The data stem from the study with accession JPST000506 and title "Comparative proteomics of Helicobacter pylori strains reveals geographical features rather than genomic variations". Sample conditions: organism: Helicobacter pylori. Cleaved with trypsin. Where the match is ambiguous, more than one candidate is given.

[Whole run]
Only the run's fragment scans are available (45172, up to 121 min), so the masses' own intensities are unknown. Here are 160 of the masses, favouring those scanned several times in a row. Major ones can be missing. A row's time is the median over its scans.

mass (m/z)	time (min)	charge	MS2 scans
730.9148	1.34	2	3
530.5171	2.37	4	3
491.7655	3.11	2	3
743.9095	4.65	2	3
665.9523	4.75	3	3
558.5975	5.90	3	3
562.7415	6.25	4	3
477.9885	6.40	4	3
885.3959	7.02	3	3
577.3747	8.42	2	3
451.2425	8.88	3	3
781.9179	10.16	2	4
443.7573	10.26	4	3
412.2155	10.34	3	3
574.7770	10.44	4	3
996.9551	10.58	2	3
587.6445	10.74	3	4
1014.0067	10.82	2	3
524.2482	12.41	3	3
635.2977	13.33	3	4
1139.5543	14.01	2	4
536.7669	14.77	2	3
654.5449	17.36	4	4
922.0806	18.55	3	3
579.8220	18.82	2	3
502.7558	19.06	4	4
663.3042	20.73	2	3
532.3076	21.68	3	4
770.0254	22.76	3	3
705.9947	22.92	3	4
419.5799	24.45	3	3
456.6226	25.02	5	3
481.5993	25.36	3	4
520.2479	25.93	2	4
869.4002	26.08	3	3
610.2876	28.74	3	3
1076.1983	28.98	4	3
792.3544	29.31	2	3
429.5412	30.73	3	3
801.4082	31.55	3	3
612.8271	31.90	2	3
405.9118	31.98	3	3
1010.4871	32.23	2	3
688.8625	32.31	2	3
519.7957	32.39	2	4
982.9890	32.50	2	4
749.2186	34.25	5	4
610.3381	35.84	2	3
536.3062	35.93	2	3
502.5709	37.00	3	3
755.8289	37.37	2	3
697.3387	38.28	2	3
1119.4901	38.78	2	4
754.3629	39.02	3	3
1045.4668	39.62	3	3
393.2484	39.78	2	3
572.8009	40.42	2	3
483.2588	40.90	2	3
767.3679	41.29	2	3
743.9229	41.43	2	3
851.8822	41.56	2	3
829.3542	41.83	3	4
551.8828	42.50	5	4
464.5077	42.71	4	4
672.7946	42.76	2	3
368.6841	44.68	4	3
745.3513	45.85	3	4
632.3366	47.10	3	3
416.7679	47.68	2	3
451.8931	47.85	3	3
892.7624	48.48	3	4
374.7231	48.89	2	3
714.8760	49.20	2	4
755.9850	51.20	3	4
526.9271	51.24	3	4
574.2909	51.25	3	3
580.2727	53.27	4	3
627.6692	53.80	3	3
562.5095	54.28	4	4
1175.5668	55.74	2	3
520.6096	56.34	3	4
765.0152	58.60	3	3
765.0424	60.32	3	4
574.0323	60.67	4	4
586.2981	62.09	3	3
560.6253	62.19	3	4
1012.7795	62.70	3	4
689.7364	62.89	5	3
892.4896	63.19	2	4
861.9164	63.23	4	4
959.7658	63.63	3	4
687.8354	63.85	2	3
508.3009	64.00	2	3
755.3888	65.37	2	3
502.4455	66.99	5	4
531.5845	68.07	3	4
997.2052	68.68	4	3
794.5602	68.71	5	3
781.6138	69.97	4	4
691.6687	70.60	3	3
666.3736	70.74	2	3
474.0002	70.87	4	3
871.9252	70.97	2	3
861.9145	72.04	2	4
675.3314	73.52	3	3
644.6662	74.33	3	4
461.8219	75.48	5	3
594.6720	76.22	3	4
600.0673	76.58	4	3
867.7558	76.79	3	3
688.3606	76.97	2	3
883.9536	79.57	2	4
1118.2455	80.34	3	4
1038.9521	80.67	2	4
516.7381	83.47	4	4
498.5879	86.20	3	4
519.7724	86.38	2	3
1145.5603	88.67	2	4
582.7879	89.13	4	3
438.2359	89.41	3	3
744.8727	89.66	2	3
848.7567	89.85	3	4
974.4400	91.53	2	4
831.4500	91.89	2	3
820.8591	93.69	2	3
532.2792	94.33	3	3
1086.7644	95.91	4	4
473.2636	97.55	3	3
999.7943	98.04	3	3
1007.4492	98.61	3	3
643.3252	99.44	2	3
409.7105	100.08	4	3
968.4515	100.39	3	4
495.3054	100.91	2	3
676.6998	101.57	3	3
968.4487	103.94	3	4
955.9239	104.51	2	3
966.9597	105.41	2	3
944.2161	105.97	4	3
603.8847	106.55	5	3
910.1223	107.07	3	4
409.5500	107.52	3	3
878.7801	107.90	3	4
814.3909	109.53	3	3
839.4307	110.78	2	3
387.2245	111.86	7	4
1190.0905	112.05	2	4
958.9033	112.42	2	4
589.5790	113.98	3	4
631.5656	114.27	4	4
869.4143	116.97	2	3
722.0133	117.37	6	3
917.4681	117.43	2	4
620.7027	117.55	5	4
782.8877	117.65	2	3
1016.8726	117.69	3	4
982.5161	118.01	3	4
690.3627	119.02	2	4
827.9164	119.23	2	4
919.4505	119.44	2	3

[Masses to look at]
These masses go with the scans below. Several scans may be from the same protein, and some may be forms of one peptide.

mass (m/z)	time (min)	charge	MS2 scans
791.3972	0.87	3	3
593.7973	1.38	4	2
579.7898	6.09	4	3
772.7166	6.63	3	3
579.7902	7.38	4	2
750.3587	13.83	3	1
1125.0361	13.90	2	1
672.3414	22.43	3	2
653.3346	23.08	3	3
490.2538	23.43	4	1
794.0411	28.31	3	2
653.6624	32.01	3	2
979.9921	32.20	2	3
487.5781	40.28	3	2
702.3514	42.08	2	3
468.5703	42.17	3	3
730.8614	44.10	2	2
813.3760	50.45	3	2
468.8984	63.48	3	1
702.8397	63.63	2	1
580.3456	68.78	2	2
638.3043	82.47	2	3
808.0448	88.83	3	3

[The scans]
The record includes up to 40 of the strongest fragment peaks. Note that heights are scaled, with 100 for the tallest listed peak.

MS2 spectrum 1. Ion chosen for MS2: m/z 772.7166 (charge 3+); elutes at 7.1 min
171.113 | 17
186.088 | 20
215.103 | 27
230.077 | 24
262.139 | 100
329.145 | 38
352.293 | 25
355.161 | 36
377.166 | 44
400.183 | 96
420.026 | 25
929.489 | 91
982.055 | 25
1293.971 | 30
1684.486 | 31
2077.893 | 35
Labelled peaks: {"y2 +DK": 262.14, "y3 +D": 377.17, "y8": 929.49, "b2 +VD": 215.10, "b3 +N": 329.15, "b4 +A": 400.18, "int AV": 171.11, "int NA": 186.09, "int DN": 230.08}
Best candidate: VDNAVASFDPDQKPIVDKDDK 90%
From: Cag pathogenicity island protein (cagA, Q9RF16) (or a close relative)

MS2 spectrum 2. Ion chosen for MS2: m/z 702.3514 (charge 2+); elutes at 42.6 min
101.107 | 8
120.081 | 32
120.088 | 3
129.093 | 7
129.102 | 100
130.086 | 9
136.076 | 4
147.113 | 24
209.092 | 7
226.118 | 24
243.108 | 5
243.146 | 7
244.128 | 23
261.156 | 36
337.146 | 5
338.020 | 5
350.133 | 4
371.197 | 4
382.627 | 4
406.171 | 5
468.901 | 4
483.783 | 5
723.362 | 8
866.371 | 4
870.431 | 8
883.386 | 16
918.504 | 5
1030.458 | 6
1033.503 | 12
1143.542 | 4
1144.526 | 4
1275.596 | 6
Labelled peaks: {"y1 +K": 147.11, "y2 +N": 261.16, "y6": 723.36, "y7 +F": 870.43, "y8 +Y": 1033.50, "y10 +NQ": 1275.60, "b2 +KN": 243.15, "b3 +Q": 371.20, "b7": 883.39, "b8 +F": 1030.46, "b9 +I": 1143.54, "y1-H2O": 129.10, "y1-NH3": 130.09, "y2-NH3": 244.13, "y9-NH3": 1144.53, "b2-NH3": 226.12, "b7-NH3": 866.37, "a1": 101.11, "int NQ": 243.11, "int FSD": 350.13, "int NQY": 406.17, "imm(F)": 120.08, "imm(Y)": 136.08}
Best candidate: KNQYFSDFINK 99%
From: Cag pathogenicity island protein (cagA, Q9RF16)

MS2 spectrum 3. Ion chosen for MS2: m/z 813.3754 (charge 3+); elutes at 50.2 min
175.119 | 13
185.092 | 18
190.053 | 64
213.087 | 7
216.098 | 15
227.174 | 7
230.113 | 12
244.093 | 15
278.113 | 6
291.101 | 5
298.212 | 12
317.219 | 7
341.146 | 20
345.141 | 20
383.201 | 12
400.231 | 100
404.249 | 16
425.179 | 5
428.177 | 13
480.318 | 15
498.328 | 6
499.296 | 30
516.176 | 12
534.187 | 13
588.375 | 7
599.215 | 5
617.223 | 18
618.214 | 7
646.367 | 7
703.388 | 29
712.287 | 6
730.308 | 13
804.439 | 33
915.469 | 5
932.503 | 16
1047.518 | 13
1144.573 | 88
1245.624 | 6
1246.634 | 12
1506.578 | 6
Labelled peaks: {"y1 +R": 175.12, "y3 +PQ": 400.23, "y4 +V": 499.30, "y5 +F": 646.37, "y6 +G": 703.39, "y7 +T": 804.44, "y8 +Q": 932.50, "y9 +D": 1047.52, "y10 +P": 1144.57, "y11 +T": 1245.62, "b1 +[Acetyl]-M[Oxidation]": 190.05, "b2 +T": 291.10, "b4 +NE": 534.19, "y3-NH3": 383.20, "y8-NH3": 915.47, "b3-CH4SO": 341.15, "b4-H2O": 516.18, "b5-H2O": 617.22, "b6-H2O": 730.31, "int PD-CO": 185.09, "int PD": 213.09, "int TN": 216.10, "int QT": 230.11, "int NE": 244.09, "int TNE": 345.14}
Best candidate: [Acetyl]-M[Oxidation]TNETIDQTTTPDQTGFVPQR 99%
From: Cag pathogenicity island protein (cagA, Q9RF16)

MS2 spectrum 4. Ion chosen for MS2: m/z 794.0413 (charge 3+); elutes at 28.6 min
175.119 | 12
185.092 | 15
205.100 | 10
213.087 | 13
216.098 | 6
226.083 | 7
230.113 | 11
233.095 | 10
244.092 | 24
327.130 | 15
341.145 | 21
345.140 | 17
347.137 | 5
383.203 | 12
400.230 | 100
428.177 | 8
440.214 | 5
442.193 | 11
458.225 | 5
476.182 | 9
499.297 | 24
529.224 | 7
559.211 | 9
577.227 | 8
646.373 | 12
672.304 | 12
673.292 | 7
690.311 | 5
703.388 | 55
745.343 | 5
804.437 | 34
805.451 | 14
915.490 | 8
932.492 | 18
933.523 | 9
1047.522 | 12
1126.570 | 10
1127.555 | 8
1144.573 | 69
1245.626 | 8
Compared with scan 3, the neutral mass is about 58.00 Da lighter. Shared peaks include scan 3's y4, y5, y6, y7, y8, y9, y10 and y11. Moved by the same mass: scan 3's b2 to 233.10, b4 to 476.18.
Labelled peaks: {"y1 +R": 175.12, "y3 +PQ": 400.23, "y4 +V": 499.30, "y5 +F": 646.37, "y6 +G": 703.39, "y7 +T": 804.44, "y8 +Q": 932.49, "y9 +D": 1047.52, "y10 +P": 1144.57, "y11 +T": 1245.63, "b2 +MT": 233.10, "b3 +N": 347.14, "b4 +E": 476.18, "b5 +T": 577.23, "b6 +I": 690.31, "y3-NH3": 383.20, "y10-H2O": 1126.57, "y10-NH3": 1127.56, "b5-H2O": 559.21, "b6-H2O": 672.30, "b6-NH3": 673.29, "a2": 205.10, "int PD-CO": 185.09, "int PD": 213.09, "int TN": 216.10, "int NE-H2O": 226.08, "int QT": 230.11, "int NE": 244.09, "int TNE-H2O": 327.13, "int PDQ": 341.15, "int TNE": 345.14, "int TPDQ": 442.19, "int NETI": 458.23}
Best candidate: MTNETIDQTTTPDQTGFVPQR 99%
From: Cag pathogenicity island protein (cagA, Q9RF16)

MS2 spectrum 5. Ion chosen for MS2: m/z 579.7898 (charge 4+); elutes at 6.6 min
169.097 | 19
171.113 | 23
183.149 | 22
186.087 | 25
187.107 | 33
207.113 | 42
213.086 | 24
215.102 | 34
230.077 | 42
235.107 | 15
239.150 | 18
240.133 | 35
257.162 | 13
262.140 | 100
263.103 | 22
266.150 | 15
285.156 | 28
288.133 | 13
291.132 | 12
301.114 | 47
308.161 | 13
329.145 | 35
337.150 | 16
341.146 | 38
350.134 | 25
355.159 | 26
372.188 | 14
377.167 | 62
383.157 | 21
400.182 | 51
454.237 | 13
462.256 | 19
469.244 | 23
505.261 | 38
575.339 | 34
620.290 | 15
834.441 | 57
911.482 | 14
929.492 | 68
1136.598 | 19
Same neutral mass as scan 1, at another charge. Shared peaks include scan 1's b2, b3, b4, y2, y3 and y8.
Labelled peaks: {"y2 +DK": 262.14, "y3 +D": 377.17, "y4 +K": 505.26, "y5 +D": 620.29, "y8 +PIV": 929.49, "b2 +VD": 215.10, "b3 +N": 329.15, "b4 +A": 400.18, "y8-H2O": 911.48, "b4-NH3": 383.16, "a2": 187.11, "a4": 372.19, "int NAV": 285.16, "int DNA": 301.11, "int PDQ": 341.15, "int SFD": 350.13, "int PDQK": 469.24}
Best candidate: VDNAVASFDPDQKPIVDKDDK 90%
From: Cag pathogenicity island protein (cagA, Q9RF16) (or a close relative)

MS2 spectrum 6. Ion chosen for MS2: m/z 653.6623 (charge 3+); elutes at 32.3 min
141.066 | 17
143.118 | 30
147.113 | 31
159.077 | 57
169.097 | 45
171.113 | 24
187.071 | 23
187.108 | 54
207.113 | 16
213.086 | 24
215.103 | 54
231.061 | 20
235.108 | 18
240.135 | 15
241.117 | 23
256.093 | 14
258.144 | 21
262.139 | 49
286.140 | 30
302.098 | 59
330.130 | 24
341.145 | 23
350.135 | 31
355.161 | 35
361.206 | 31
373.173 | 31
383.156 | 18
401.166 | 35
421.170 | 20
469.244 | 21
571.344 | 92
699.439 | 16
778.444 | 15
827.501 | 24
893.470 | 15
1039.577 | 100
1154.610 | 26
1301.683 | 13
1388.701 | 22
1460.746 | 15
Labelled peaks: {"y1 +K": 147.11, "y2 +D": 262.14, "y3 +V": 361.21, "y5 +PI": 571.34, "y6 +K": 699.44, "y7 +Q": 827.50, "y9 +PD": 1039.58, "y10 +D": 1154.61, "y11 +F": 1301.68, "y12 +S": 1388.70, "b2 +VD": 215.10, "b3 +D": 330.13, "b4 +A": 401.17, "b4-H2O": 383.16, "a2": 187.11, "a4": 373.17, "int AS-H2O": 141.07, "int AV-CO": 143.12, "int AS": 159.08, "int AV": 171.11, "int DA": 187.07, "int SF-CO": 207.11, "int DP": 213.09, "int DD": 231.06, "int SF": 235.11, "int VAS-H2O": 240.14, "int VAS": 258.14, "int DAV": 286.14, "int DDA": 302.10, "int PDQ": 341.15, "int SFD": 350.14, "int ASFD": 421.17, "int PDQK": 469.24}
Best candidate: VDDAVASFDPDQKPIVDK 99%
From: Cag pathogenicity island protein (cagA, Q9RF16) (or a close relative)

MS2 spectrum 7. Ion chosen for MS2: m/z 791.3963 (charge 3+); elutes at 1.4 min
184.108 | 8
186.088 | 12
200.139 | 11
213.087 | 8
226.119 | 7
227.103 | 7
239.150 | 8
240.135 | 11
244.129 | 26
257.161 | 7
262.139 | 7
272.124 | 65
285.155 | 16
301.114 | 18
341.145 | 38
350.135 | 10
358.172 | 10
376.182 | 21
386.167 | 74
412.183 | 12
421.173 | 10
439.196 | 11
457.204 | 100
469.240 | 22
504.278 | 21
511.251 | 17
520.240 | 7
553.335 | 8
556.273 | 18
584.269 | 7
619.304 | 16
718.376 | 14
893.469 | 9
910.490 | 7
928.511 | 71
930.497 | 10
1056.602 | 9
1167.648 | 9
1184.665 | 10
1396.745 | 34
Labelled peaks: {"y2 +DK": 262.14, "y3 +N": 376.18, "y4 +K": 504.28, "y5 +D": 619.30, "y6 +V": 718.38, "y8 +PI": 928.51, "y9 +K": 1056.60, "y10 +Q": 1184.67, "y12 +PD": 1396.75, "b2 +[Carbamidomethyl]-VD": 272.12, "b3 +N": 386.17, "b4 +A": 457.20, "b5 +V": 556.27, "y8-H2O": 910.49, "b4-H2O": 439.20, "a2": 244.13, "a3": 358.17, "int NA": 186.09, "int DP": 213.09, "int QK": 257.16, "int NAV": 285.16, "int DNA": 301.11, "int PDQ": 341.15, "int SFD": 350.14, "int ASFD": 421.17, "int PDQK": 469.24, "int PIVDK": 553.34}
Best candidate: [Carbamidomethyl]-VDNAVASFDPDQKPIVDKNDK 75%
From: Cag pathogenicity island protein (cagA, Q9RF16), if the peptide is right

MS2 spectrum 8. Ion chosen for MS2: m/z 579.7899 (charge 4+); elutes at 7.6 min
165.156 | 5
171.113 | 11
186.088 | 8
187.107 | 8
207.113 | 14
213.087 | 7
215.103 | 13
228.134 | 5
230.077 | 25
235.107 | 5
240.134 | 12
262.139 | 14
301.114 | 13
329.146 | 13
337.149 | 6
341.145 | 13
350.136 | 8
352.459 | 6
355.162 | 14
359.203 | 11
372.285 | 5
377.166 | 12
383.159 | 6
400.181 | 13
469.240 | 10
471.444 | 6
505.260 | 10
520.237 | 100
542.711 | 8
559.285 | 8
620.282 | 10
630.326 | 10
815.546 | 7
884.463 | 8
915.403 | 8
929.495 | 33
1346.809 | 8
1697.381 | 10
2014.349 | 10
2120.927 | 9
The same precursor as scan 5. Recurring here: scan 5's b2, b3, b4, y2, y3, y4, y5 and y8.
Labelled peaks: {"y2 +DK": 262.14, "y3 +D": 377.17, "y4 +K": 505.26, "y5 +D": 620.28, "y8 +PIV": 929.50, "b2 +VD": 215.10, "b3 +N": 329.15, "b4 +A": 400.18, "b4-NH3": 383.16, "a2": 187.11, "int DNA": 301.11, "int PDQ": 341.15, "int SFD": 350.14, "int PDQK": 469.24}
Best candidate: VDNAVASFDPDQKPIVDKDDK 90%
From: Cag pathogenicity island protein (cagA, Q9RF16) (or a close relative)

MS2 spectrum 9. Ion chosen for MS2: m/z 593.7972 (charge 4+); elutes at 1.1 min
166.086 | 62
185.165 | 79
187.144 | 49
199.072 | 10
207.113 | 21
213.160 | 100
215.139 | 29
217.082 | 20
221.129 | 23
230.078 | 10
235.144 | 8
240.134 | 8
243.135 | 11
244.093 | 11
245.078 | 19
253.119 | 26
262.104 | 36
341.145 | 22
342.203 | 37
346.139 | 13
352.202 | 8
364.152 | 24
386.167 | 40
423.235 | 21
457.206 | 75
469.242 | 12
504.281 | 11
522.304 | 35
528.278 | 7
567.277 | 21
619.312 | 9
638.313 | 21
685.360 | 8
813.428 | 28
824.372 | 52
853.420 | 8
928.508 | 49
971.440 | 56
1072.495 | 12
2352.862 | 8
Labelled peaks: {"y4": 504.28, "y5 +D": 619.31, "y6+++ +V": 240.13, "y8 +PI": 928.51, "b3 +[Carbamidomethyl]-VDN": 386.17, "b4 +A": 457.21}
Best candidate: [Carbamidomethyl]-VDNAVASFDPDQKPIVDKNDK 40%
From: Cag pathogenicity island protein (cagA, Q9RF16), if the peptide is right

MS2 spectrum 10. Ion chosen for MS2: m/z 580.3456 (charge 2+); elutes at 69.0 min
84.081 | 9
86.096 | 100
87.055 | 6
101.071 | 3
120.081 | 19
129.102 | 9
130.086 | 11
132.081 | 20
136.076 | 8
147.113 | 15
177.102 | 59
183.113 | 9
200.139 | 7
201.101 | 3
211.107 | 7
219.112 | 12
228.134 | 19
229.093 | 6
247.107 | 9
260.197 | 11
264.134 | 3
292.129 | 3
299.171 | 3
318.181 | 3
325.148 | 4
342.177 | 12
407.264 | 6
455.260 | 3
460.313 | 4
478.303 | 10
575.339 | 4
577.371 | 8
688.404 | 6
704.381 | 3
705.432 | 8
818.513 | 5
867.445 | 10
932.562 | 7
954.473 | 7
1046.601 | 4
Labelled peaks: {"y1 +K": 147.11, "y2 +L": 260.20, "y3 +F": 407.26, "y4 +A": 478.30, "y5 +V": 577.37, "y6 +Q": 705.43, "y7 +L": 818.51, "y8 +N": 932.56, "y9 +N": 1046.60, "b2 +IN": 228.13, "b3 +N": 342.18, "b4 +L": 455.26, "y1-H2O": 129.10, "y1-NH3": 130.09, "y6-NH3": 688.40, "b2-NH3": 211.11, "b3-NH3": 325.15, "a2": 200.14, "int AF": 219.11, "int NN": 229.09, "int QVA": 299.17, "int VAF": 318.18, "imm(K-NH3)": 84.08, "imm(L/I)": 86.10, "imm(N)": 87.06, "imm(Q)": 101.07, "imm(F)": 120.08}
Best candidate: INNLQVAFLK 35%; else INNLQVAFIK 30%; else INNIQVAFLK 30%
The sequence fits with Ile and with Leu.
From: Cag pathogenicity island protein (cagA, Q9RF16)

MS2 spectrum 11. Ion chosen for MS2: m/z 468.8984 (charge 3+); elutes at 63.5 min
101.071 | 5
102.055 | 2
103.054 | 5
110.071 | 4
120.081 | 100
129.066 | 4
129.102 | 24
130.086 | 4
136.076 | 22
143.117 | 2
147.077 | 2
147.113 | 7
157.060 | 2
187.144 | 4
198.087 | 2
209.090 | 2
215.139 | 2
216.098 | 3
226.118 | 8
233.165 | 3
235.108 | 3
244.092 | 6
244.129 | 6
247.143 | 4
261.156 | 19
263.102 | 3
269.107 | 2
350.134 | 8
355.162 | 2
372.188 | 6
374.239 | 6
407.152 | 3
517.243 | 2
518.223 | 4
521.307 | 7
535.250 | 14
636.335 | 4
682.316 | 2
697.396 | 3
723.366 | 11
Labelled peaks: {"y1 +K": 147.11, "y2 +N": 261.16, "y3 +I": 374.24, "y4 +F": 521.31, "y5 +D": 636.34, "y6 +S": 723.37, "b2 +KD": 244.13, "b3 +Q": 372.19, "b4 +Y": 535.25, "b5 +F": 682.32, "y1-H2O": 129.10, "y1-NH3": 130.09, "b2-H2O": 226.12, "b3-NH3": 355.16, "b4-NH3": 518.22, "int DQ-CO": 216.10, "int FS": 235.11, "int DQ": 244.09, "int DF": 263.10, "int FSD": 350.13, "imm(Q)": 101.07, "imm(F)": 120.08, "imm(Y)": 136.08}
Best candidate: KDQYFSDFINK 99%
From: Cag pathogenicity island protein (cagA, Q9RF16) (or a close relative)

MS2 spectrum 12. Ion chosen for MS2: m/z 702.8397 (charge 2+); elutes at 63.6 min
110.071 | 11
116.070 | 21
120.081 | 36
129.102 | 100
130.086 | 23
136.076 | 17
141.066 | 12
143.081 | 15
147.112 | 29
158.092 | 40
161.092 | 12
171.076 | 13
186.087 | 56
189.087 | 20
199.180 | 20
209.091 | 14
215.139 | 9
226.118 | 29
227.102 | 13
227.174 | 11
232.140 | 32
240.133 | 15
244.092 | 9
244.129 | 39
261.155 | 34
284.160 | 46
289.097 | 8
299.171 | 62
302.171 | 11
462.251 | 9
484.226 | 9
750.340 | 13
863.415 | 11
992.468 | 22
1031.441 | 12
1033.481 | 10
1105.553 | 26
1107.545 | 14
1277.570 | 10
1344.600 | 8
The same neutral mass as scan 11, in a different charge state and at about the same time. Shared peaks include scan 11's b2, y1 and y2.
Labelled peaks: {"y1 +K": 147.11, "y2 +N": 261.16, "b2 +KD": 244.13, "b8": 1031.44, "y1-H2O": 129.10, "y1-NH3": 130.09, "b2-H2O": 226.12, "b2-NH3": 227.10, "imm(F)": 120.08, "imm(Y)": 136.08}
Best candidate: KDQYFSDFINK 90%
From: Cag pathogenicity island protein (cagA, Q9RF16) (or a close relative)
Likely also present: NAIIELC[Carbamidomethyl]QSVEK [z=2] - b2 186.09, b3 299.17, y4 462.25, y6 750.34, y8 992.47, y9 1105.55

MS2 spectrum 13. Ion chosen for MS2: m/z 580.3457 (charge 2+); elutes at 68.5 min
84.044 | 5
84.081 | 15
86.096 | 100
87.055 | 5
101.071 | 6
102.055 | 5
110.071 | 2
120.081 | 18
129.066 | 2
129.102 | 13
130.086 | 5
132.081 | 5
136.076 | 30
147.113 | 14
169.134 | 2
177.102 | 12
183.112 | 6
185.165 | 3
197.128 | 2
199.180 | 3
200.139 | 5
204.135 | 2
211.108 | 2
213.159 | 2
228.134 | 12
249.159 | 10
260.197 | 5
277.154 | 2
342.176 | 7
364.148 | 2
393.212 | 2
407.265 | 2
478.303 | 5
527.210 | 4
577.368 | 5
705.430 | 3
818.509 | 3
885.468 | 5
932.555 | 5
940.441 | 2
Labelled peaks: {"y1 +K": 147.11, "y2 +L": 260.20, "y3 +F": 407.27, "y4 +A": 478.30, "y5 +V": 577.37, "y6 +Q": 705.43, "y7 +L": 818.51, "y8 +N": 932.56, "b2 +IN": 228.13, "b3 +N": 342.18, "y1-H2O": 129.10, "y1-NH3": 130.09, "b2-NH3": 211.11, "a2": 200.14, "imm(Q-NH3)": 84.04, "imm(K-NH3)": 84.08, "imm(L/I)": 86.10, "imm(N)": 87.06, "imm(Q)": 101.07, "imm(F)": 120.08}
Best candidate: INNLQVAFLK 35%; else INNLQVAFIK 30%; else INNIQVAFLK 30%
The sequence fits with Ile and with Leu.
From: Cag pathogenicity island protein (cagA, Q9RF16)

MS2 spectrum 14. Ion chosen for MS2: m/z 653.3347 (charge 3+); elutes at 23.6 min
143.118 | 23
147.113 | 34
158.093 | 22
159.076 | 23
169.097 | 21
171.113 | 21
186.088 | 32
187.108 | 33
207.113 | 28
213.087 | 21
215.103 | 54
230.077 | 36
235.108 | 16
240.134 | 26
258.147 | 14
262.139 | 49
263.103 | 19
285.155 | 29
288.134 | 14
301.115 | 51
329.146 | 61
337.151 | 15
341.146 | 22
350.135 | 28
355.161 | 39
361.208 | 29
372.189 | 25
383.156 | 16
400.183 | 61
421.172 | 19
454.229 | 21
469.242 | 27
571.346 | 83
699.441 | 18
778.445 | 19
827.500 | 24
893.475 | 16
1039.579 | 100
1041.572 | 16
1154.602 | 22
Relative to scan 1, the neutral mass is about 358.15 Da lighter. Recurring here: that scan's b2, b3, b4 and y2. Shifted by that mass: scan 1's y8 to 571.35 (y5 here).
Labelled peaks: {"y1 +K": 147.11, "y2 +D": 262.14, "y3 +V": 361.21, "y5 +PI": 571.35, "y6 +K": 699.44, "y7 +Q": 827.50, "y9 +PD": 1039.58, "y10 +D": 1154.60, "b2 +VD": 215.10, "b3 +N": 329.15, "b4 +A": 400.18, "b4-NH3": 383.16, "a2": 187.11, "a4": 372.19, "int AV-CO": 143.12, "int NA-CO": 158.09, "int AS": 159.08, "int AV": 171.11, "int NA": 186.09, "int SF-CO": 207.11, "int DP": 213.09, "int DN": 230.08, "int SF": 235.11, "int VAS-H2O": 240.13, "int VAS": 258.15, "int FD": 263.10, "int NAV": 285.16, "int DNA": 301.12, "int PDQ": 341.15, "int SFD": 350.14, "int ASFD": 421.17, "int PDQK": 469.24}
Best candidate: VDNAVASFDPDQKPIVDK 99%
From: Cag pathogenicity island protein (cagA, Q9RF16)

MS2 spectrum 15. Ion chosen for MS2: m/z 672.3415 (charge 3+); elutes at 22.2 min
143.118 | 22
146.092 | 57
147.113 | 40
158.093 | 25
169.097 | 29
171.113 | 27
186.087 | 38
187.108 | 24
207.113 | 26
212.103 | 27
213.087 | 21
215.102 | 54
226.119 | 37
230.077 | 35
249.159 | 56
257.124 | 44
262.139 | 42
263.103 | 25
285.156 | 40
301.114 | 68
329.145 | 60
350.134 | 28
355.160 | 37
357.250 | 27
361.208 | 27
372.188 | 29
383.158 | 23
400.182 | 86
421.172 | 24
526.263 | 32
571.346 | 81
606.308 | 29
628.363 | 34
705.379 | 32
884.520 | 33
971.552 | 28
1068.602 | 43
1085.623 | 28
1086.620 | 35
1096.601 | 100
Against scan 14, the neutral mass is about 57.02 Da heavier. Shared peaks include that scan's b2, b3, b4, y1, y2, y3 and y5. Shifted by that mass: that scan's y7 to 884.52, y9 to 1096.60.
Labelled peaks: {"y1 +K": 147.11, "y2 +D": 262.14, "y3 +V": 361.21, "y5 +PI": 571.35, "y7 +QK[Carbamidomethyl]": 884.52, "y9 +PD": 1096.60, "b2 +VD": 215.10, "b3 +N": 329.15, "b4 +A": 400.18, "b4-NH3": 383.16, "a2": 187.11, "a4": 372.19, "int NAV": 285.16, "int DNA": 301.11, "int SFD": 350.13, "int ASFD": 421.17, "int PDQK[Carbamidomethyl]": 526.26}
Best candidate: VDNAVASFDPDQK[Carbamidomethyl]PIVDK 70%
From: Cag pathogenicity island protein (cagA, Q9RF16), if the peptide is right

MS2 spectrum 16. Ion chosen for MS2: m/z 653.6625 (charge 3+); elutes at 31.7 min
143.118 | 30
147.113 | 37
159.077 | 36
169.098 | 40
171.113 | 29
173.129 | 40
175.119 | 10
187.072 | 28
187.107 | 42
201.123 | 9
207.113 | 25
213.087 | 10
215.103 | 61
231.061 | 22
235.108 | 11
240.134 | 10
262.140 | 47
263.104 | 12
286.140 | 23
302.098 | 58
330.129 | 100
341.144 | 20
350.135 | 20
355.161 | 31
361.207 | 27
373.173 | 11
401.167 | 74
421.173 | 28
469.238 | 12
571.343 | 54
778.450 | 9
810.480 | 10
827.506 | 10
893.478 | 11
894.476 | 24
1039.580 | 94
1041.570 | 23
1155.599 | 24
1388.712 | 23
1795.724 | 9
Same precursor as scan 6. Recurring here: scan 6's b4, y1, y2, y3, y5, y7, y9 and y12.
Labelled peaks: {"y1 +K": 147.11, "y2 +D": 262.14, "y3 +V": 361.21, "y5 +PI": 571.34, "y7 +QK": 827.51, "y9 +PD": 1039.58, "y12 +SFD": 1388.71, "b2 +VD": 215.10, "b3 +D": 330.13, "b4 +A": 401.17, "y7-NH3": 810.48, "a2": 187.11, "a4": 373.17, "int AV-CO": 143.12, "int AS": 159.08, "int AV": 171.11, "int DA": 187.07, "int SF-CO": 207.11, "int DP": 213.09, "int DD": 231.06, "int SF": 235.11, "int FD": 263.10, "int DAV": 286.14, "int DDA": 302.10, "int PDQ": 341.14, "int SFD": 350.14, "int ASFD": 421.17, "int PDQK": 469.24}
Best candidate: VDDAVASFDPDQKPIVDK 99%
From: Cag pathogenicity island protein (cagA, Q9RF16) (or a close relative)

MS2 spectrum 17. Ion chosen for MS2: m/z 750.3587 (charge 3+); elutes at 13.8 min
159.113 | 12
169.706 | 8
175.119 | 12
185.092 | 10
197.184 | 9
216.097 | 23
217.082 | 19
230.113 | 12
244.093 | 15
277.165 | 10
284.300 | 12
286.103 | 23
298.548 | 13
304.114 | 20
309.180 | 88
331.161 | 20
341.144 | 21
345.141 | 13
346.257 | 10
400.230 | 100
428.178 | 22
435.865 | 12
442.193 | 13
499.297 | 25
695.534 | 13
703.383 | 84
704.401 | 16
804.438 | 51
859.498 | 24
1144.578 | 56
Compared with scan 4, the neutral mass is about 131.05 Da lighter. The peaks in common include scan 4's y1, y3, y4, y6, y7 and y10. Shifted by that mass: that scan's b4 to 345.14 (b3 here).
Labelled peaks: {"y1 +R": 175.12, "y3 +PQ": 400.23, "y4 +V": 499.30, "y6 +GF": 703.38, "y7 +T": 804.44, "y10 +PDQ": 1144.58, "b2 +TN": 216.10, "b3 +E": 345.14, "b4-H2O": 428.18, "int QT": 230.11, "int NE": 244.09, "int QTT": 331.16, "int PDQ": 341.14, "int TPDQ": 442.19}
Best candidate: TNETIDQTTTPDQTGFVPQR 90%
From: Cag pathogenicity island protein (cagA, Q9RF16)

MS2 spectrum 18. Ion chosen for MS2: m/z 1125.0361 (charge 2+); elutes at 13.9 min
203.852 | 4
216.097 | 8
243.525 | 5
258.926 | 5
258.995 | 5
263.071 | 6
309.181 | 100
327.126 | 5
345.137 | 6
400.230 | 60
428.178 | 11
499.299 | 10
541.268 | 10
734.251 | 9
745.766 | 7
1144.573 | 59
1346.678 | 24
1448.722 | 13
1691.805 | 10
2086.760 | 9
Same neutral mass as scan 17, at another charge and at about the same time. Recurring here: that scan's b2, b3, y3, y4 and y10.
Labelled peaks: {"y3 +PQR": 400.23, "y4 +V": 499.30, "y10": 1144.57, "y12 +TT": 1346.68, "b2 +TN": 216.10, "b3 +E": 345.14, "b3-H2O": 327.13, "b4-H2O": 428.18, "b5-H2O": 541.27}
Best candidate: TNETIDQTTTPDQTGFVPQR 90%
From: Cag pathogenicity island protein (cagA, Q9RF16)

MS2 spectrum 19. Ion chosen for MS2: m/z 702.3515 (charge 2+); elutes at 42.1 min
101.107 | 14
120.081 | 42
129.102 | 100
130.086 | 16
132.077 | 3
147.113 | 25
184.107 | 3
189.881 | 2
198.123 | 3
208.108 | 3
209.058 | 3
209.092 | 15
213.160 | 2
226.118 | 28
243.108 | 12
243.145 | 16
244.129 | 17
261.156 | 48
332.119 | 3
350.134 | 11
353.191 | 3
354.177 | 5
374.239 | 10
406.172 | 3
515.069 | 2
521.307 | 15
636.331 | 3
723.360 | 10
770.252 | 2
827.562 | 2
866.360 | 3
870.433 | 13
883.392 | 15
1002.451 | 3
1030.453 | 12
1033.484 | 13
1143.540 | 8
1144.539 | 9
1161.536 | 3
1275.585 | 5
Same precursor as scan 2. Recurring here: that scan's b8, b9, y1, y2, y6, y7, y8 and y10.
Labelled peaks: {"y1 +K": 147.11, "y2 +N": 261.16, "y3 +I": 374.24, "y4 +F": 521.31, "y5 +D": 636.33, "y6 +S": 723.36, "y7 +F": 870.43, "y8 +Y": 1033.48, "y9 +Q": 1161.54, "y10 +N": 1275.59, "b2 +KN": 243.15, "b7": 883.39, "b8 +F": 1030.45, "b9 +I": 1143.54, "y1-H2O": 129.10, "y1-NH3": 130.09, "y2-NH3": 244.13, "y9-NH3": 1144.54, "b2-NH3": 226.12, "b3-H2O": 353.19, "b3-NH3": 354.18, "b7-NH3": 866.36, "a1": 101.11, "int NQ": 243.11, "int FSD": 350.13, "int NQY": 406.17, "imm(F)": 120.08}
Best candidate: KNQYFSDFINK 99%
From: Cag pathogenicity island protein (cagA, Q9RF16)

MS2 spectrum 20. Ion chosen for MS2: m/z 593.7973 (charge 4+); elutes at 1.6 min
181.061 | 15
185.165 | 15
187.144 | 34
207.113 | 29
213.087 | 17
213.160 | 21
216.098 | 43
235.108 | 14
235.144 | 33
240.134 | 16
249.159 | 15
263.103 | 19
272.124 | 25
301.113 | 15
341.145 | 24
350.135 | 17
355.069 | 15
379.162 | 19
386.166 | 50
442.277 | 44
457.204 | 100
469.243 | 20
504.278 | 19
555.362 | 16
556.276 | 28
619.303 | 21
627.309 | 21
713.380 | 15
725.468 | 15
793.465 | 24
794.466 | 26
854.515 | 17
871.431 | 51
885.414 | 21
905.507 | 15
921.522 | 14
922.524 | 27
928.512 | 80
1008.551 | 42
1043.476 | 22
Labelled peaks: {"y4": 504.28, "y5 +D": 619.30, "y8 +PIV": 928.51, "b2 +[Carbamidomethyl]-VD": 272.12, "b3 +N": 386.17, "b4 +A": 457.20, "b5 +V": 556.28, "b6 +A": 627.31, "int DNA": 301.11, "int PDQ": 341.15, "int SFD": 350.14, "int PDQK": 469.24}
Best candidate: [Carbamidomethyl]-VDNAVASFDPDQKPIVDKNDK 40%
From: Cag pathogenicity island protein (cagA, Q9RF16), if the peptide is right

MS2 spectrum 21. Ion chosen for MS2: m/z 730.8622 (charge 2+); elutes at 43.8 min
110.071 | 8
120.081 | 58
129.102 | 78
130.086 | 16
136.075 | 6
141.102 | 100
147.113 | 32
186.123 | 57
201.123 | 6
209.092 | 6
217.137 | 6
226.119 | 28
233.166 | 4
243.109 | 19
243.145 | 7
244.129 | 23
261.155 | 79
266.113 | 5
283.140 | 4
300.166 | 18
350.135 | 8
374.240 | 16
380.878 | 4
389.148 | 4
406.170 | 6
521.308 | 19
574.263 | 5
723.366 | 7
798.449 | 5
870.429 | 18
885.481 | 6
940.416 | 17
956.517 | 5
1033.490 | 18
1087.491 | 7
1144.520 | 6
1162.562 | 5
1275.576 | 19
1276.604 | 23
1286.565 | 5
Relative to scan 19, this peptide measures about 57.02 Da heavier. Shared peaks include scan 19's y1, y2, y3, y4, y6, y7 and y8. Shifted by that mass: that scan's b2 to 300.17, b7 to 940.42, b8 to 1087.49.
Labelled peaks: {"y1 +K": 147.11, "y2 +N": 261.16, "y3 +I": 374.24, "y4 +F": 521.31, "y6 +SD": 723.37, "y7 +F": 870.43, "y8 +Y": 1033.49, "b1 +[Carbamidomethyl]-K": 186.12, "b2 +N": 300.17, "b7": 940.42, "b8 +F": 1087.49, "y1-H2O": 129.10, "y1-NH3": 130.09, "y2-H2O": 243.15, "y2-NH3": 244.13, "y9-NH3": 1144.52, "b2-NH3": 283.14, "b4-NH3": 574.26, "int NQ": 243.11, "int FSD": 350.14, "int NQY": 406.17, "imm(F)": 120.08, "imm(Y)": 136.08}
Best candidate: [Carbamidomethyl]-KNQYFSDFINK 70%; else K[Carbamidomethyl]NQYFSDFINK 20%
The doubt is over which residue is modified.
From: Cag pathogenicity island protein (cagA, Q9RF16)

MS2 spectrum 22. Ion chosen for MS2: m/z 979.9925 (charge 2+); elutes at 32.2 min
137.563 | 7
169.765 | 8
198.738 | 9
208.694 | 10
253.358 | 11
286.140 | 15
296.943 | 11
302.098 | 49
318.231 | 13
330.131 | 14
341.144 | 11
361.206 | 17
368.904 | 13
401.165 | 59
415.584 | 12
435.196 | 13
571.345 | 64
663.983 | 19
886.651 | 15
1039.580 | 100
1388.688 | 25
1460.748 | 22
The same neutral mass as scan 16, at another charge and at about the same time. Recurring here: that scan's b3, b4, y3, y5, y9 and y12.
Labelled peaks: {"y3 +VDK": 361.21, "y5 +PI": 571.35, "y9": 1039.58, "y12 +SFD": 1388.69, "b3 +VDD": 330.13, "b4 +A": 401.17, "int DAV": 286.14, "int DDA": 302.10, "int PDQ": 341.14}
Best candidate: VDDAVASFDPDQKPIVDK 90%
From: Cag pathogenicity island protein (cagA, Q9RF16) (or a close relative)

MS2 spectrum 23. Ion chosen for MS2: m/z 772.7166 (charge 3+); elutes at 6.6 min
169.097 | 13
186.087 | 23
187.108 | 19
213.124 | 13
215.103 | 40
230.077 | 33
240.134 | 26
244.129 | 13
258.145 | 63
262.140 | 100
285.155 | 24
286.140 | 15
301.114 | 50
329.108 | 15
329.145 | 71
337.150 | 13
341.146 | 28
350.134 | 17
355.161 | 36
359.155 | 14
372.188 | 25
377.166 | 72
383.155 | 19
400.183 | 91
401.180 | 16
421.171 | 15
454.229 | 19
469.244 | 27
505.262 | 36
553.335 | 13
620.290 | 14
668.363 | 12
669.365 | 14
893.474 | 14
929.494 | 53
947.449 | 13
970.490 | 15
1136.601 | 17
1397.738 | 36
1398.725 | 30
Same precursor as scan 1. Recurring here: scan 1's b2, b3, b4, y2, y3 and y8.
Labelled peaks: {"y2 +DK": 262.14, "y3 +D": 377.17, "y4 +K": 505.26, "y5 +D": 620.29, "y8 +PIV": 929.49, "y12": 1397.74, "b2 +VD": 215.10, "b3 +N": 329.15, "b4 +A": 400.18, "b18++": 970.49, "y2-H2O": 244.13, "y3-H2O": 359.16, "b4-NH3": 383.16, "a2": 187.11, "a4": 372.19, "int NA": 186.09, "int DN": 230.08, "int VAS-H2O": 240.13, "int VAS": 258.15, "int NAV": 285.16, "int DNA": 301.11, "int PDQ": 341.15, "int SFD": 350.13, "int ASFD": 421.17, "int PDQK": 469.24, "int PIVDK": 553.34, "int PIVDKD": 668.36}
Best candidate: VDNAVASFDPDQKPIVDKDDK 90%
From: Cag pathogenicity island protein (cagA, Q9RF16) (or a close relative)

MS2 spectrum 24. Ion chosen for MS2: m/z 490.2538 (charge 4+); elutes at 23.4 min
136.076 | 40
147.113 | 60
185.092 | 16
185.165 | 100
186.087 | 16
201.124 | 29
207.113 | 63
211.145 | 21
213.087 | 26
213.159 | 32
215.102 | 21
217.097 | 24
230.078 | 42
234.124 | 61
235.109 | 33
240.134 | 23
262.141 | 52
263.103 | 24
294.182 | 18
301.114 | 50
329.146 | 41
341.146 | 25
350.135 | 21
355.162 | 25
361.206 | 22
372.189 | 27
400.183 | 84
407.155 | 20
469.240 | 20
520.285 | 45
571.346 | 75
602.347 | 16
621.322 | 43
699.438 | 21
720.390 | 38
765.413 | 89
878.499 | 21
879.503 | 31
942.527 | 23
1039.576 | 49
Same neutral mass as scan 14, at another charge and at about the same time. The peaks in common include that scan's b3, b4, y1, y2, y3, y5, y6 and y9.
Labelled peaks: {"y1 +K": 147.11, "y2 +D": 262.14, "y3 +V": 361.21, "y5 +PI": 571.35, "y6 +K": 699.44, "y8 +DQ": 942.53, "y9 +P": 1039.58, "y9++": 520.29, "b2 +VD": 215.10, "b3 +N": 329.15, "b4 +A": 400.18, "a4": 372.19, "int DNA": 301.11, "int PDQ": 341.15, "int SFD": 350.14, "int PDQK": 469.24}
Best candidate: VDNAVASFDPDQKPIVDK 98%
From: Cag pathogenicity island protein (cagA, Q9RF16)

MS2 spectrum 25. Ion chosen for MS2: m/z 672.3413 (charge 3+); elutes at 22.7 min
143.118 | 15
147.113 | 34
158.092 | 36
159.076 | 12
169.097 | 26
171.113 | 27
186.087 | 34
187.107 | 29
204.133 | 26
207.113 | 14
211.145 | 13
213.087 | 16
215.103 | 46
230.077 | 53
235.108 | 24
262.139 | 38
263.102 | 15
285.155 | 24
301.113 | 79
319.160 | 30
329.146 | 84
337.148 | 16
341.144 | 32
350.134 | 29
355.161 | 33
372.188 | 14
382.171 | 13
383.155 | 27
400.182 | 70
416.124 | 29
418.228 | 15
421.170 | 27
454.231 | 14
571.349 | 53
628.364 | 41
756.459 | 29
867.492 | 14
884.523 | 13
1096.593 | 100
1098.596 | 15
Labelled peaks: {"y1 +K[Carbamidomethyl]": 204.13, "y2 +D": 319.16, "y3 +V": 418.23, "y5 +PI": 628.36, "y6 +K": 756.46, "y7 +Q": 884.52, "y9 +PD": 1096.59, "b2 +VD": 215.10, "b3 +N": 329.15, "b4 +A": 400.18, "y7-NH3": 867.49, "b4-H2O": 382.17, "b4-NH3": 383.16, "a2": 187.11, "a4": 372.19, "int AV-CO": 143.12, "int NA-CO": 158.09, "int AS": 159.08, "int AV": 171.11, "int NA": 186.09, "int SF-CO": 207.11, "int PI": 211.15, "int DP": 213.09, "int DN": 230.08, "int SF": 235.11, "int FD": 263.10, "int NAV": 285.16, "int DNA": 301.11, "int PDQ": 341.14, "int SFD": 350.13, "int ASFD": 421.17}
Best candidate: VDNAVASFDPDQKPIVDK[Carbamidomethyl] 50%; else VDNAVASFDPDQKPIVD[Carbamidomethyl]K 20%
The doubt is over which residue is modified.
From: Cag pathogenicity island protein (cagA, Q9RF16), if the peptide is right

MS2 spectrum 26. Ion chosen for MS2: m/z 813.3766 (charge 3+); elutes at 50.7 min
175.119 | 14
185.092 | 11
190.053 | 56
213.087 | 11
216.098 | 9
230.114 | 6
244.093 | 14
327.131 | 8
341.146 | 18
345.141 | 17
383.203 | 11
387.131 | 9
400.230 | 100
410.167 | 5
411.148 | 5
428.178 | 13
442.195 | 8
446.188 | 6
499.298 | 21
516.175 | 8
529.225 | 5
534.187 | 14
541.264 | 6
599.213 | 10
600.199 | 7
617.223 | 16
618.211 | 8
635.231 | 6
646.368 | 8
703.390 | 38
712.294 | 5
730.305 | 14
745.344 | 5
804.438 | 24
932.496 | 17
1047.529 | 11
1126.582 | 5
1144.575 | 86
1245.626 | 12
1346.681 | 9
Same precursor as scan 3. The peaks in common include scan 3's y4, y5, y6, y7, y8, y9, y10 and y11.
Labelled peaks: {"y1 +R": 175.12, "y3 +PQ": 400.23, "y4 +V": 499.30, "y5 +F": 646.37, "y6 +G": 703.39, "y7 +T": 804.44, "y8 +Q": 932.50, "y9 +D": 1047.53, "y10 +P": 1144.58, "y11 +T": 1245.63, "y12 +T": 1346.68, "b1 +[Acetyl]-M[Oxidation]": 190.05, "b4 +TNE": 534.19, "b5 +T": 635.23, "y3-NH3": 383.20, "b3-CH4SO": 341.15, "b3-H2O": 387.13, "b4-H2O": 516.18, "b5-H2O": 617.22, "b5-NH3": 618.21, "b6-H2O": 730.31, "int PD-CO": 185.09, "int PD": 213.09, "int TN": 216.10, "int QT": 230.11, "int NE": 244.09, "int TNE-H2O": 327.13, "int TNE": 345.14, "int TPDQ": 442.20, "int TNET": 446.19}
Best candidate: [Acetyl]-M[Oxidation]TNETIDQTTTPDQTGFVPQR 99%
From: Cag pathogenicity island protein (cagA, Q9RF16)

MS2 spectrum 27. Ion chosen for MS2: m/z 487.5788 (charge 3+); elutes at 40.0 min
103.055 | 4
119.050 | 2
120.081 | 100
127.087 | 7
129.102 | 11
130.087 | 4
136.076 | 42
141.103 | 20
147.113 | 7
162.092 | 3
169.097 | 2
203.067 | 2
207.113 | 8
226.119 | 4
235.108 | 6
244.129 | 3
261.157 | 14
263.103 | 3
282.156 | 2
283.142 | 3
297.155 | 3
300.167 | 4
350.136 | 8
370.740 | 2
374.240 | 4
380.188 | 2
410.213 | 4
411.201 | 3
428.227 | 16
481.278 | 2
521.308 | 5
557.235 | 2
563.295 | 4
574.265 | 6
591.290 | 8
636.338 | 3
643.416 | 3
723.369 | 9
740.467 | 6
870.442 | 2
Against scan 19, the neutral mass is about 57.03 Da heavier. Shared peaks include scan 19's y1, y2, y3, y4, y5, y6 and y7. Shifted by that mass: scan 19's b2 to 300.17.
Labelled peaks: {"y1 +K": 147.11, "y2 +N": 261.16, "y3 +I": 374.24, "y4 +F": 521.31, "y5 +D": 636.34, "y6 +S": 723.37, "y7 +F": 870.44, "b2 +[Carbamidomethyl]-KN": 300.17, "b3 +Q": 428.23, "b4 +Y": 591.29, "y1-H2O": 129.10, "y1-NH3": 130.09, "y2-NH3": 244.13, "b2-H2O": 282.16, "b2-NH3": 283.14, "b3-H2O": 410.21, "b3-NH3": 411.20, "b4-NH3": 574.27, "a4": 563.30, "int SD": 203.07, "int FS-CO": 207.11, "int FS": 235.11, "int DF": 263.10, "int FSD": 350.14, "imm(F)": 120.08, "imm(Y)": 136.08}
Best candidate: [Carbamidomethyl]-KNQYFSDFINK 70%
From: Cag pathogenicity island protein (cagA, Q9RF16), if the peptide is right

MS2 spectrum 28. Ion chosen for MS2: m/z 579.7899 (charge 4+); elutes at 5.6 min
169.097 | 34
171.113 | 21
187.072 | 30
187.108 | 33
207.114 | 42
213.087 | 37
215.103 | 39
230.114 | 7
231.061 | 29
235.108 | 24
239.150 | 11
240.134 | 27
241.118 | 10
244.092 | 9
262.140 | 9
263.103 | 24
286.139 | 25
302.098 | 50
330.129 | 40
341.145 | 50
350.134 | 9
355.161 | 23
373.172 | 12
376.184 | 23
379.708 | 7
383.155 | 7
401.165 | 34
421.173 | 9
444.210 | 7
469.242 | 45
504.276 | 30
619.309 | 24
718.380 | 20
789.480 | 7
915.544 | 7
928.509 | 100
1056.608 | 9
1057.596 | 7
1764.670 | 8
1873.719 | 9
Labelled peaks: {"y2 +DK": 262.14, "y3 +N": 376.18, "y4 +K": 504.28, "y5 +D": 619.31, "y6 +V": 718.38, "y8 +PI": 928.51, "y9 +K": 1056.61, "b2 +VD": 215.10, "b3 +N[Deamidated]": 330.13, "b4 +A": 401.17, "b4-H2O": 383.16, "a2": 187.11, "a4": 373.17, "int N[Deamidated]AV": 286.14, "int DN[Deamidated]A": 302.10, "int PDQ": 341.15, "int SFD": 350.13, "int ASFD": 421.17, "int PDQK": 469.24}
Best candidate: VDN[Deamidated]AVASFDPDQKPIVDKNDK 99%
From: Cag pathogenicity island protein (cagA, Q9RF16)

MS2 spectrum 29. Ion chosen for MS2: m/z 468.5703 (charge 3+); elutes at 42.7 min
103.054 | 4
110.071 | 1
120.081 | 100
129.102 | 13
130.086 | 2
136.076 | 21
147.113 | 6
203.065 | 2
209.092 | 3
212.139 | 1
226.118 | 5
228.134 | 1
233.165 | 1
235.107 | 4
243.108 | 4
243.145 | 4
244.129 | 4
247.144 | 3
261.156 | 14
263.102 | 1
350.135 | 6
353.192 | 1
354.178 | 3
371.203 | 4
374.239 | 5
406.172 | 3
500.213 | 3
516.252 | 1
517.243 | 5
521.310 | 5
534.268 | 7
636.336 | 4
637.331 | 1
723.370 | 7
The same neutral mass as scan 19, at another charge. Shared peaks include that scan's b2, y1, y2, y3, y4, y5 and y6.
Labelled peaks: {"y1 +K": 147.11, "y2 +N": 261.16, "y3 +I": 374.24, "y4 +F": 521.31, "y5 +D": 636.34, "y6 +S": 723.37, "b2 +KN": 243.15, "b3 +Q": 371.20, "b4 +Y": 534.27, "y1-H2O": 129.10, "y1-NH3": 130.09, "y2-NH3": 244.13, "b2-NH3": 226.12, "b3-H2O": 353.19, "b3-NH3": 354.18, "b4-H2O": 516.25, "b4-NH3": 517.24, "int SD": 203.07, "int IN": 228.13, "int FS": 235.11, "int NQ": 243.11, "int DF": 263.10, "int FSD": 350.14, "int NQY": 406.17, "imm(F)": 120.08, "imm(Y)": 136.08}
Best candidate: KNQYFSDFINK 99%
From: Cag pathogenicity island protein (cagA, Q9RF16)

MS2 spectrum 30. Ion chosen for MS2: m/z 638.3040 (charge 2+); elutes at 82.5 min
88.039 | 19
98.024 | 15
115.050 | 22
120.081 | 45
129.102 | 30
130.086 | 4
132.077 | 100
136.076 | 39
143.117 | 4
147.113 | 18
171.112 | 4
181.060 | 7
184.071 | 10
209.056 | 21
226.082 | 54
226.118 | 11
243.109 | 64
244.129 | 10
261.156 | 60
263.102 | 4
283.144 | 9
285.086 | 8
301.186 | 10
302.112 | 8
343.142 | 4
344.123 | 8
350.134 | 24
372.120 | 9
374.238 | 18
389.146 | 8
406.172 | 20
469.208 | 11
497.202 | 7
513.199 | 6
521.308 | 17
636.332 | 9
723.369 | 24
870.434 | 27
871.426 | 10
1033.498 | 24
Relative to scan 2, this peptide measures about 128.09 Da lighter. Shared peaks include that scan's y1, y2, y6, y7 and y8. Moved by the same mass: scan 2's b3 to 243.11 (b2 here).
Labelled peaks: {"y1 +K": 147.11, "y2 +N": 261.16, "y3 +I": 374.24, "y4 +F": 521.31, "y5 +D": 636.33, "y6 +S": 723.37, "y7 +F": 870.43, "y8 +Y": 1033.50, "b2 +NQ": 243.11, "b3 +Y": 406.17, "y1-H2O": 129.10, "y1-NH3": 130.09, "y2-NH3": 244.13, "b2-NH3": 226.08, "b3-NH3": 389.15, "int DF": 263.10, "int FSD": 350.13, "int FSDF": 497.20, "int YFSD": 513.20, "imm(D)": 88.04, "imm(F)": 120.08, "imm(Y)": 136.08}
Best candidate: NQYFSDFINK 99%
From: Cag pathogenicity island protein (cagA, Q9RF16)

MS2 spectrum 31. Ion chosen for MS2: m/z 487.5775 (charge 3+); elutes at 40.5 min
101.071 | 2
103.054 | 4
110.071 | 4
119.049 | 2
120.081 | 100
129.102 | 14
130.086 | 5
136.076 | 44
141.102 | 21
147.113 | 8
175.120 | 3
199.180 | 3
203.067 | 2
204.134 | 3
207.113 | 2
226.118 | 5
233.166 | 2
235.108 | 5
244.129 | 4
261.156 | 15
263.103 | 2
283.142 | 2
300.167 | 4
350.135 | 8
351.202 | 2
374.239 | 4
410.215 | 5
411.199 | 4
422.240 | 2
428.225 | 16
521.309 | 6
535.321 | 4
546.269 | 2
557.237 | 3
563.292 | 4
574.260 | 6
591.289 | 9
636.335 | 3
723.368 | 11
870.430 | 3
Compared with scan 29, the neutral mass is about 57.02 Da heavier. Shared peaks include scan 29's y1, y2, y3, y4, y5 and y6. Moved by the same mass: scan 29's b2 to 300.17, b3 to 428.23, b4 to 591.29.
Labelled peaks: {"y1 +K": 147.11, "y2 +N": 261.16, "y3 +I": 374.24, "y4 +F": 521.31, "y5 +D": 636.34, "y6 +S": 723.37, "y7 +F": 870.43, "b2 +[Carbamidomethyl]-KN": 300.17, "b3 +Q": 428.23, "b4 +Y": 591.29, "y1-H2O": 129.10, "y1-NH3": 130.09, "y2-NH3": 244.13, "b2-NH3": 283.14, "b3-H2O": 410.22, "b3-NH3": 411.20, "b4-NH3": 574.26, "a4": 563.29, "int SD": 203.07, "int FS-CO": 207.11, "int FS": 235.11, "int DF": 263.10, "int FSD": 350.14, "imm(Q)": 101.07, "imm(F)": 120.08, "imm(Y)": 136.08}
Best candidate: [Carbamidomethyl]-KNQYFSDFINK 70%
From: Cag pathogenicity island protein (cagA, Q9RF16), if the peptide is right

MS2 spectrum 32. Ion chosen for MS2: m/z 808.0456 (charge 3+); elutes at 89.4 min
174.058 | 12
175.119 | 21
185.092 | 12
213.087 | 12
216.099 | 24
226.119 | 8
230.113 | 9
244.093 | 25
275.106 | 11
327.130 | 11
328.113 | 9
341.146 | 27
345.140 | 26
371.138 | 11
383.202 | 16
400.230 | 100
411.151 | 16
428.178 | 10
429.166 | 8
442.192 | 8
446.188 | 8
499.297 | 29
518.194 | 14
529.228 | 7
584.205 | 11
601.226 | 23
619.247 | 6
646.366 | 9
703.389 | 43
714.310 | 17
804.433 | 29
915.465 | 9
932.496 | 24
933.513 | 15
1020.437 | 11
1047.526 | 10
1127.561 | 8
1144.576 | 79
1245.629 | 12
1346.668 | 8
Compared with scan 3, the neutral mass is about 15.99 Da lighter. Recurring here: scan 3's y4, y5, y6, y7, y8, y9, y10 and y11. Shifted by that mass: scan 3's b1 to 174.06, b2 to 275.11, b4 to 518.19.
Labelled peaks: {"y1 +R": 175.12, "y3 +PQ": 400.23, "y4 +V": 499.30, "y5 +F": 646.37, "y6 +G": 703.39, "y7 +T": 804.43, "y8 +Q": 932.50, "y9 +D": 1047.53, "y10 +P": 1144.58, "y11 +T": 1245.63, "y12 +T": 1346.67, "b1 +[Acetyl]-M": 174.06, "b2 +T": 275.11, "b4 +NE": 518.19, "y3-NH3": 383.20, "y8-NH3": 915.47, "b3-H2O": 371.14, "b5-H2O": 601.23, "b6-H2O": 714.31, "int PD-CO": 185.09, "int PD": 213.09, "int TN": 216.10, "int PQ": 226.12, "int QT": 230.11, "int NE": 244.09, "int TNE-H2O": 327.13, "int PDQ": 341.15, "int TNE": 345.14, "int TPDQ": 442.19, "int TNET": 446.19}
Best candidate: [Acetyl]-MTNETIDQTTTPDQTGFVPQR 99%
From: Cag pathogenicity island protein (cagA, Q9RF16)

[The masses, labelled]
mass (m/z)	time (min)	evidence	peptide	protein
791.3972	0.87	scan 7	[Carbamidomethyl]-VDNAVASFDPDQKPIVDKNDK (uncertain)	cagA, if the peptide is right
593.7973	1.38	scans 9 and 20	[Carbamidomethyl]-VDNAVASFDPDQKPIVDKNDK (only a guess)	cagA, if the peptide is right
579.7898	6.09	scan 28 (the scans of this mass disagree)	VDN[Deamidated]AVASFDPDQKPIVDKNDK	cagA
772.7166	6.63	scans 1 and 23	VDNAVASFDPDQKPIVDKDDK	cagA (or a close relative)
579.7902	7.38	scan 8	VDNAVASFDPDQKPIVDKDDK	cagA (or a close relative)
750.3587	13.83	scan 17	TNETIDQTTTPDQTGFVPQR	cagA
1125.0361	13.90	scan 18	TNETIDQTTTPDQTGFVPQR	cagA
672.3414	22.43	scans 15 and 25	VDNAVASFDPDQK[Carbamidomethyl]PIVDK (uncertain)	cagA, if the peptide is right
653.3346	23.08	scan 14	VDNAVASFDPDQKPIVDK	cagA
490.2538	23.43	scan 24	VDNAVASFDPDQKPIVDK	cagA
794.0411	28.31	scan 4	MTNETIDQTTTPDQTGFVPQR	cagA
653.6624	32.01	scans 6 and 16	VDDAVASFDPDQKPIVDK	cagA (or a close relative)
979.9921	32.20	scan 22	VDDAVASFDPDQKPIVDK	cagA (or a close relative)
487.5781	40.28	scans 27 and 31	[Carbamidomethyl]-KNQYFSDFINK (uncertain)	cagA, if the peptide is right
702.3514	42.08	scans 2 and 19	KNQYFSDFINK	cagA
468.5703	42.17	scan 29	KNQYFSDFINK	cagA
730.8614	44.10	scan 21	[Carbamidomethyl]-KNQYFSDFINK (site uncertain)	cagA
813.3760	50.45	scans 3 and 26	[Acetyl]-M[Oxidation]TNETIDQTTTPDQTGFVPQR	cagA
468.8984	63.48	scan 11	KDQYFSDFINK	cagA (or a close relative)
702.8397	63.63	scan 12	KDQYFSDFINK	cagA (or a close relative)
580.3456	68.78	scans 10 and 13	INNLQVAFLK (I or L uncertain)	cagA
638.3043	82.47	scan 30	NQYFSDFINK	cagA
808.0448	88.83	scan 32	[Acetyl]-MTNETIDQTTTPDQTGFVPQR	cagA

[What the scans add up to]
- Scans 1, 2, 3, 4, 5, 6, 8, 10, 11, 12, 13, 14, 16, 17, 18, 19, 21, 22, 23, 24, 26, 28, 29, 30 and 32: 10 peptides of Cag pathogenicity island protein (cagA, Q9RF16). These scans cover residues 1-21, 23-53 and 80-90 of its 1173 residues. 3 of the peptides could also come from a close relative. Scans 7, 9, 15, 20, 25, 27 and 31 may belong here too.